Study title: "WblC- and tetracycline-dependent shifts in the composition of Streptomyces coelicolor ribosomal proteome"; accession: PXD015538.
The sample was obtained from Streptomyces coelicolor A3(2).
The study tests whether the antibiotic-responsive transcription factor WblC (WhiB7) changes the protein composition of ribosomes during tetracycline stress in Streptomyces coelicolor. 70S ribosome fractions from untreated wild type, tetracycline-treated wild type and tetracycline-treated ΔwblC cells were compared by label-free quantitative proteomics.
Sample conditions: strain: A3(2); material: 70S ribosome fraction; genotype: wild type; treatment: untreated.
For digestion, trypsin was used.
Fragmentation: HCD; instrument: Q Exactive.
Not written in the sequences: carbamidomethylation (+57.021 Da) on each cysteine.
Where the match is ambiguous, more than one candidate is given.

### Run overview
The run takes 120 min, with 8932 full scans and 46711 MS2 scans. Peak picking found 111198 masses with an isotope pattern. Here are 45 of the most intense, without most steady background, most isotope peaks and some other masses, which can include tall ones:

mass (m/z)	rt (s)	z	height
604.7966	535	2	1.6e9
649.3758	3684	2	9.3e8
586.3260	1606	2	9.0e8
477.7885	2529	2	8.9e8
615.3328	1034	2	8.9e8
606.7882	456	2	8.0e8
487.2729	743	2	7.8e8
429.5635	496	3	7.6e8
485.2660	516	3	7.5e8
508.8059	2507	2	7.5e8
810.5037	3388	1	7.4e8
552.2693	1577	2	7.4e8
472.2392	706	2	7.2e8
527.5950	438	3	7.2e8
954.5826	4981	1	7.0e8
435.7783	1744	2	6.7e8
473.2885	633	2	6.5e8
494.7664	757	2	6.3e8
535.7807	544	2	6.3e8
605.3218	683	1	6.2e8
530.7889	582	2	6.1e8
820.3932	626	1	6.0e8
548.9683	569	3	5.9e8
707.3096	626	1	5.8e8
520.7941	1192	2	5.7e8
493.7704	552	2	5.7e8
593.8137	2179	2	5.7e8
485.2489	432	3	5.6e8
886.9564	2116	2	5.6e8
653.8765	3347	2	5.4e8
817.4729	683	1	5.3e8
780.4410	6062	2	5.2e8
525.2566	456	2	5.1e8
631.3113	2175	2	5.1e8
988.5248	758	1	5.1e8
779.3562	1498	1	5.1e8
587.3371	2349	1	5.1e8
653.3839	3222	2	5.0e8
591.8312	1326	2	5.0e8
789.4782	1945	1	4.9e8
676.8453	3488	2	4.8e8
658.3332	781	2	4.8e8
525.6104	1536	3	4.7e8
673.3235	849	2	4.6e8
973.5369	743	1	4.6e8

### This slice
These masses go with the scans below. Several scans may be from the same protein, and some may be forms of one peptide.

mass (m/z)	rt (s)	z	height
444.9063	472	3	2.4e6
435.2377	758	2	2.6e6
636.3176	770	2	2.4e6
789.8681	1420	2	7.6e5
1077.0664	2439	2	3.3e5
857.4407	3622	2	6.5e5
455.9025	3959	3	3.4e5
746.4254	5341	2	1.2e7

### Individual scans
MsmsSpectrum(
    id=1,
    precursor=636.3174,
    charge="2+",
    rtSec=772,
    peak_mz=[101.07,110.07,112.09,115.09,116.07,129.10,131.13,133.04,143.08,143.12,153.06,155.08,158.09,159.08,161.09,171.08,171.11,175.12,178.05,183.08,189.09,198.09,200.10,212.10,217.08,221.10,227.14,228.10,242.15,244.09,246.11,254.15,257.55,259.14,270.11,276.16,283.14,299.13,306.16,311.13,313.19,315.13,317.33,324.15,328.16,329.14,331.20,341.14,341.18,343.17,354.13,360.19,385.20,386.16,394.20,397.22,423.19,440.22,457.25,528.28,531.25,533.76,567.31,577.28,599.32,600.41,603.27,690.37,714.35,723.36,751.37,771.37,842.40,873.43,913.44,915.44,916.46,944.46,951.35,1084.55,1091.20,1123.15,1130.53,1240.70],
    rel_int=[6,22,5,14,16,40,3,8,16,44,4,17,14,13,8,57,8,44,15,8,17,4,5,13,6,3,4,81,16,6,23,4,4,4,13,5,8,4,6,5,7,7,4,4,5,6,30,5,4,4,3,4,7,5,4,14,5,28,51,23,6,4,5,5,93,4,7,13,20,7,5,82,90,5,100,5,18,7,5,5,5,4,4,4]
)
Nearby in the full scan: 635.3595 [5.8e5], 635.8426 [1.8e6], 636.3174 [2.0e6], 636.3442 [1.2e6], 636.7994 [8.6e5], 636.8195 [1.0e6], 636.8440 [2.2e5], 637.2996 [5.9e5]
Match: STGIAAGDAAPGGAR
Confidence: very high, 99%
Fragment annotation: 913.44 y11, 599.32 y7, 842.40 y10, 771.37 y9, 228.10 b3-H2O, 171.08 b2-H2O, 457.25 y5, 143.12 int GI-CO, 175.12 y1, 440.22 y5-NH3, 246.11 b3, 528.28 y6, 714.35 y8, 155.08 int PG, 189.09 b2, 143.08 int AA, 242.15 int GIA, 115.09 int AA-CO, 158.09 y1-NH3, 159.08 int TG, 212.10 int PGG, 161.09 a2, 171.11 int GI, 283.14 int APGG, 313.19 int GIAA, 315.13 int AAGD, 244.09 int AGD, 200.10 int AAG, 112.09 Imm-R-NH3, 360.19 y4, 533.76 y13-NH3++, 343.17 y4-NH3, 341.18 b4-H2O

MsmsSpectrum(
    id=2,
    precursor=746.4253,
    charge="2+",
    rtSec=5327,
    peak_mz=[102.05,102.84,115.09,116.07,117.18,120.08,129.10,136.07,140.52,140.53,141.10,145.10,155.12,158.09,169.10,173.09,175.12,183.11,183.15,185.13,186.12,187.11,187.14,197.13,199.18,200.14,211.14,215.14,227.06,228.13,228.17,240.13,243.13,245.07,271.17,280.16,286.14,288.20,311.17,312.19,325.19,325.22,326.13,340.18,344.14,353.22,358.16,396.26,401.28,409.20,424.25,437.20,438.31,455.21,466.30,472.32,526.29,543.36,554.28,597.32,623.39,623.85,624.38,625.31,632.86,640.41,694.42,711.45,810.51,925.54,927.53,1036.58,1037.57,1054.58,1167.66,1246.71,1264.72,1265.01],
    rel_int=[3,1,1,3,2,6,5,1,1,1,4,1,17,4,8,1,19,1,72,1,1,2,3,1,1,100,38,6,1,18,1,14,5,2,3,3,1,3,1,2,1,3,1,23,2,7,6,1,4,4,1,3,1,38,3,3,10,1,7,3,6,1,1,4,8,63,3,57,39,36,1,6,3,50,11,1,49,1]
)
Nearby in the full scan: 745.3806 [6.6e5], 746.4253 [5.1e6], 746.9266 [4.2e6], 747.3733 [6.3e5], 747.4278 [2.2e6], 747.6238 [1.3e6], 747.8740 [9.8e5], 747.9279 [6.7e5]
Match: GLGPEVEVLAPAALR
Confidence: moderate, 80%
Other candidates: GLGPEVEVALPAALR, very low, 10%
The order of two neighbouring residues is in doubt.
Fragment annotation (first sequence): 200.14 a3, 711.45 y7, 1264.72 y12, 810.51 y8, 455.21 int PEVE, 175.12 y1, 228.13 b3, 240.13 int APA, 1167.66 y11, 632.86 y12++, 554.28 int PEVEV, 353.22 int LAPA, 358.16 int EVE, 158.09 y1-NH3, 271.17 y2-NH3, 694.42 y7-NH3, 102.05 Imm-E, 288.20 y2, 311.17 int APAA, 325.19 b4, 1246.71 y12-H2O, 623.85 y12-H2O++

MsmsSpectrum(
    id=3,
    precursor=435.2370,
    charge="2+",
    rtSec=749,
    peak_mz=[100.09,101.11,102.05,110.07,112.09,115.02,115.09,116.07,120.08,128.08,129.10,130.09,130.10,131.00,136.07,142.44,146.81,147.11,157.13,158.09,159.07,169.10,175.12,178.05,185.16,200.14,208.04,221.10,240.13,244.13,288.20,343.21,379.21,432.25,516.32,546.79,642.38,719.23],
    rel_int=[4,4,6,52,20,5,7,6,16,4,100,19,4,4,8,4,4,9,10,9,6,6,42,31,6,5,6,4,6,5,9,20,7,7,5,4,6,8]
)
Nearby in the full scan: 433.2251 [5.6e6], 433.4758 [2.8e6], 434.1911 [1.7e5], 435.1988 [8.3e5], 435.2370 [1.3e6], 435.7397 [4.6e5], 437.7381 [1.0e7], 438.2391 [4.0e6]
Match: no peptide assigned

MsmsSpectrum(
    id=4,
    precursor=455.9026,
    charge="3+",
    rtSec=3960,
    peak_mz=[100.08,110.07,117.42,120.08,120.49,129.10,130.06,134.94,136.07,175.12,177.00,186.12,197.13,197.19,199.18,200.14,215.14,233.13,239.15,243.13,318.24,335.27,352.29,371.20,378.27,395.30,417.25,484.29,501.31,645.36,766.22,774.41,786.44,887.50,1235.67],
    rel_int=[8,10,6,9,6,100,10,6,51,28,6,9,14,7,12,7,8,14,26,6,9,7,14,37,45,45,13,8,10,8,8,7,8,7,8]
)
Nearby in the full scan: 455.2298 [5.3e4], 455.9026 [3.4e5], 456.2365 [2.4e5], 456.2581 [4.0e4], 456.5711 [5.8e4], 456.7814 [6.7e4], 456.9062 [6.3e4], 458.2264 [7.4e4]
Match: not identified

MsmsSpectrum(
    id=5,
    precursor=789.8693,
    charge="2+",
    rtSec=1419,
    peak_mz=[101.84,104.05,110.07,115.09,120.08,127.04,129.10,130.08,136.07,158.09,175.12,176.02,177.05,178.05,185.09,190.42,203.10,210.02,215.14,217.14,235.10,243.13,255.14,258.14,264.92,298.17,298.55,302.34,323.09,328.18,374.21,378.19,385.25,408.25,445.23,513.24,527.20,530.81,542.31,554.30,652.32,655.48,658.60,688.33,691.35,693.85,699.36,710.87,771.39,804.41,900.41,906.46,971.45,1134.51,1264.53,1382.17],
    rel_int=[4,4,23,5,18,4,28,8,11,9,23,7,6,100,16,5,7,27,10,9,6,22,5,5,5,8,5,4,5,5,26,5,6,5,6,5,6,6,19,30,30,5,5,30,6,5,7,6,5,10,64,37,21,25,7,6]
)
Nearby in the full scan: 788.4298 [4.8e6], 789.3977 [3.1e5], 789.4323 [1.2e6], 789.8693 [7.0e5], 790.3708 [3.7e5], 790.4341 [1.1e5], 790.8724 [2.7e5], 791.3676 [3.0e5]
Match: TTLEYAPDQADQAR
Confidence: very high, 99%
Fragment annotation: 900.41 y8, 688.33 y6, 374.21 y3, 1134.51 y10, 175.12 y1, 971.45 y9, 185.09 b2-H2O, 136.07 Imm-Y, 158.09 y1-NH3, 298.17 b3-H2O, 203.10 b2, 527.20 int PDQAD, 445.23 b4

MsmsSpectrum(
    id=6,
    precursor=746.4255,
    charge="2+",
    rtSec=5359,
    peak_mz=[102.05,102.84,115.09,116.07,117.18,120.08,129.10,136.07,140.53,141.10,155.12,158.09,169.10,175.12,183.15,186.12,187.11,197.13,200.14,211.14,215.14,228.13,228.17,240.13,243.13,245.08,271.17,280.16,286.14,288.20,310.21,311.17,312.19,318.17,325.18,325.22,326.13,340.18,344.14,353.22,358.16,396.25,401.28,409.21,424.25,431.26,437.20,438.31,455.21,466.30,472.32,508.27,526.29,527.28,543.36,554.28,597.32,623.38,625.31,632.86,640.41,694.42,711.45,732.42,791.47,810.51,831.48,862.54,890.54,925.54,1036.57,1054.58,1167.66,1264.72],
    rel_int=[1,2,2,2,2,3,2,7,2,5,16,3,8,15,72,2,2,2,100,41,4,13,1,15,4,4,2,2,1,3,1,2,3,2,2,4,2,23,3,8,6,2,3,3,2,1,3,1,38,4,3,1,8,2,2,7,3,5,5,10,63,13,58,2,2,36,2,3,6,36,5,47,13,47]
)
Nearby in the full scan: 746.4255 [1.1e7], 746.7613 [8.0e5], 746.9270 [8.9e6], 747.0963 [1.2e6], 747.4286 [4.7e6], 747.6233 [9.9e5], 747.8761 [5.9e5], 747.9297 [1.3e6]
Match: GLGPEVEVLAPAALR
Confidence: low, 60%
Other candidates: GLGPEVEVALPAALR, very low, 30%
The order of two neighbouring residues is in doubt.
Fragment annotation (first sequence): 200.14 a3, 711.45 y7, 1264.72 y12, 455.21 int PEVE, 810.51 y8, 175.12 y1, 240.13 int APA, 1167.66 y11, 228.13 b3, 694.42 y7-NH3, 632.86 y12++, 353.22 int LAPA, 554.28 int PEVEV, 358.16 int EVE, 288.20 y2, 158.09 y1-NH3, 271.17 y2-NH3, 311.17 int APAA, 325.18 b4, 102.05 Imm-E

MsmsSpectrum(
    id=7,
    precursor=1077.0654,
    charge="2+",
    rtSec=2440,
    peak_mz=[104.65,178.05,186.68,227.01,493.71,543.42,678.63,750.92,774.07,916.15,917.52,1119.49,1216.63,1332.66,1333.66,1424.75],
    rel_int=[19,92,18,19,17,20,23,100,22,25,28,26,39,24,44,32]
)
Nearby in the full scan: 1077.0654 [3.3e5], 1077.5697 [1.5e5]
Match: ALSESQLPQPGQPVTGPPPPR
Confidence: low, 55%
Fragment annotation: 1333.66 b13, 1424.75 y14, 917.52 y9

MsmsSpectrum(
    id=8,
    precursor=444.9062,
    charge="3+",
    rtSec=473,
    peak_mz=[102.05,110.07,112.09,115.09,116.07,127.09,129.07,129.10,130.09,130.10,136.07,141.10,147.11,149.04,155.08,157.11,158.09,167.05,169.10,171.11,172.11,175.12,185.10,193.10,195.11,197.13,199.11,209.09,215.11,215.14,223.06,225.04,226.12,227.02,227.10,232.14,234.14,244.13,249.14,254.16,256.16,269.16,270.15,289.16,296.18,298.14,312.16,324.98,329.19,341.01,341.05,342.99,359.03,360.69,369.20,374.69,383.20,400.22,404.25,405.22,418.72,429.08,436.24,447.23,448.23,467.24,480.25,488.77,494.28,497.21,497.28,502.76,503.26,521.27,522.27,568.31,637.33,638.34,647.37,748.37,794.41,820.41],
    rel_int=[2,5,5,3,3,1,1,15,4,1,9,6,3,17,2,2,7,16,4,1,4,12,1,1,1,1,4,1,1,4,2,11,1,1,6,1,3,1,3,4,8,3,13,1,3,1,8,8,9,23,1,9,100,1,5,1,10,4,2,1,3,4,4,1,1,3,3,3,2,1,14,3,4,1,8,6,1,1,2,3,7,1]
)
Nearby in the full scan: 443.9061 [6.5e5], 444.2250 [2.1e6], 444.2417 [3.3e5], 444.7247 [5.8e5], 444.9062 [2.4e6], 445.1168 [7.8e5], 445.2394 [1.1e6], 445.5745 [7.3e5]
Match: RRPEPEAPAPGR
Confidence: very high, 99%
Fragment annotation: 497.28 y5, 270.15 b4++, 175.12 y1, 383.20 b6++, 329.19 y3, 522.27 b4-NH3, 312.16 y3-NH3, 158.09 y1-NH3, 794.41 y8, 568.31 y6, 112.09 Imm-R-NH3, 400.22 y4, 503.26 b9++ iso1, 502.76 b9++, 418.72 b7++, 748.37 b6-NH3, 480.25 y5-NH3, 249.14 y5++, 467.24 b8++, 296.18 b2-NH3, 102.05 Imm-E, 157.11 b2++, 232.14 y2, 226.12 int APG, 215.11 y2-NH3, 298.14 int PEA, 374.69 b6-NH3++

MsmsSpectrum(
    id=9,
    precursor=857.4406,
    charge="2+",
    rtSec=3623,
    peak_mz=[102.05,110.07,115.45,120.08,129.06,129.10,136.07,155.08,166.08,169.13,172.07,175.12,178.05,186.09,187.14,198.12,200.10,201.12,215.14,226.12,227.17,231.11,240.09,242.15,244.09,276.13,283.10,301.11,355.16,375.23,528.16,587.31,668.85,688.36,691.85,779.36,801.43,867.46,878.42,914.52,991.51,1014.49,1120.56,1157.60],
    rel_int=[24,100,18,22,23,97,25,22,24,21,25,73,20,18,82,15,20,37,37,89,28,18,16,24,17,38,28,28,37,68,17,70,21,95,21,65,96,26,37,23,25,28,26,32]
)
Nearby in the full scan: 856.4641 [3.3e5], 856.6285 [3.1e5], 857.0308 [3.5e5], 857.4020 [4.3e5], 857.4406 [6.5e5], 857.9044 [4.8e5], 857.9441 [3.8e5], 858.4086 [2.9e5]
Match: LSMPQENLITPDTVR
Confidence: very high, 99%
Fragment annotation: 801.43 y7, 688.36 y6, 175.12 y1, 587.31 y5, 375.23 y3, 355.16 int PQE, 201.12 b2, 1157.60 y10, 102.05 Imm-E, 914.52 y8, 691.85 y12++

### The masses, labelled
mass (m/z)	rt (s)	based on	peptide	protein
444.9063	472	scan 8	RRPEPEAPAPGR	Secreted protein (Q9KZK0)
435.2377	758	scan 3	unlabelled	-
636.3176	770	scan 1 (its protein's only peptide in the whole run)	STGIAAGDAAPGGAR	Integral membrane protein (Q9KZ74) (rests on one peptide)
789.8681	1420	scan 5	TTLEYAPDQADQAR	Secreted protein (Q9KZK0)
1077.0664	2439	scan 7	ALSESQLPQPGQPVTGPPPPR (uncertain)	Ribonuclease (O69858), if the peptide is right
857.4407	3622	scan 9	LSMPQENLITPDTVR	Ribonuclease (O69858)
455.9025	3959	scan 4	unlabelled	-
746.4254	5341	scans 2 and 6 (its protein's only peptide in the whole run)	GLGPEVEVLAPAALR (uncertain)	Transcriptional regulator (Q9S2Q2), if the peptide is right (rests on one peptide)

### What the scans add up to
- Scans 5 and 8: 2 peptides of Secreted protein (SCO3045, Q9KZK0). These scans cover residues 7-18 and 429-442 of its 507 residues.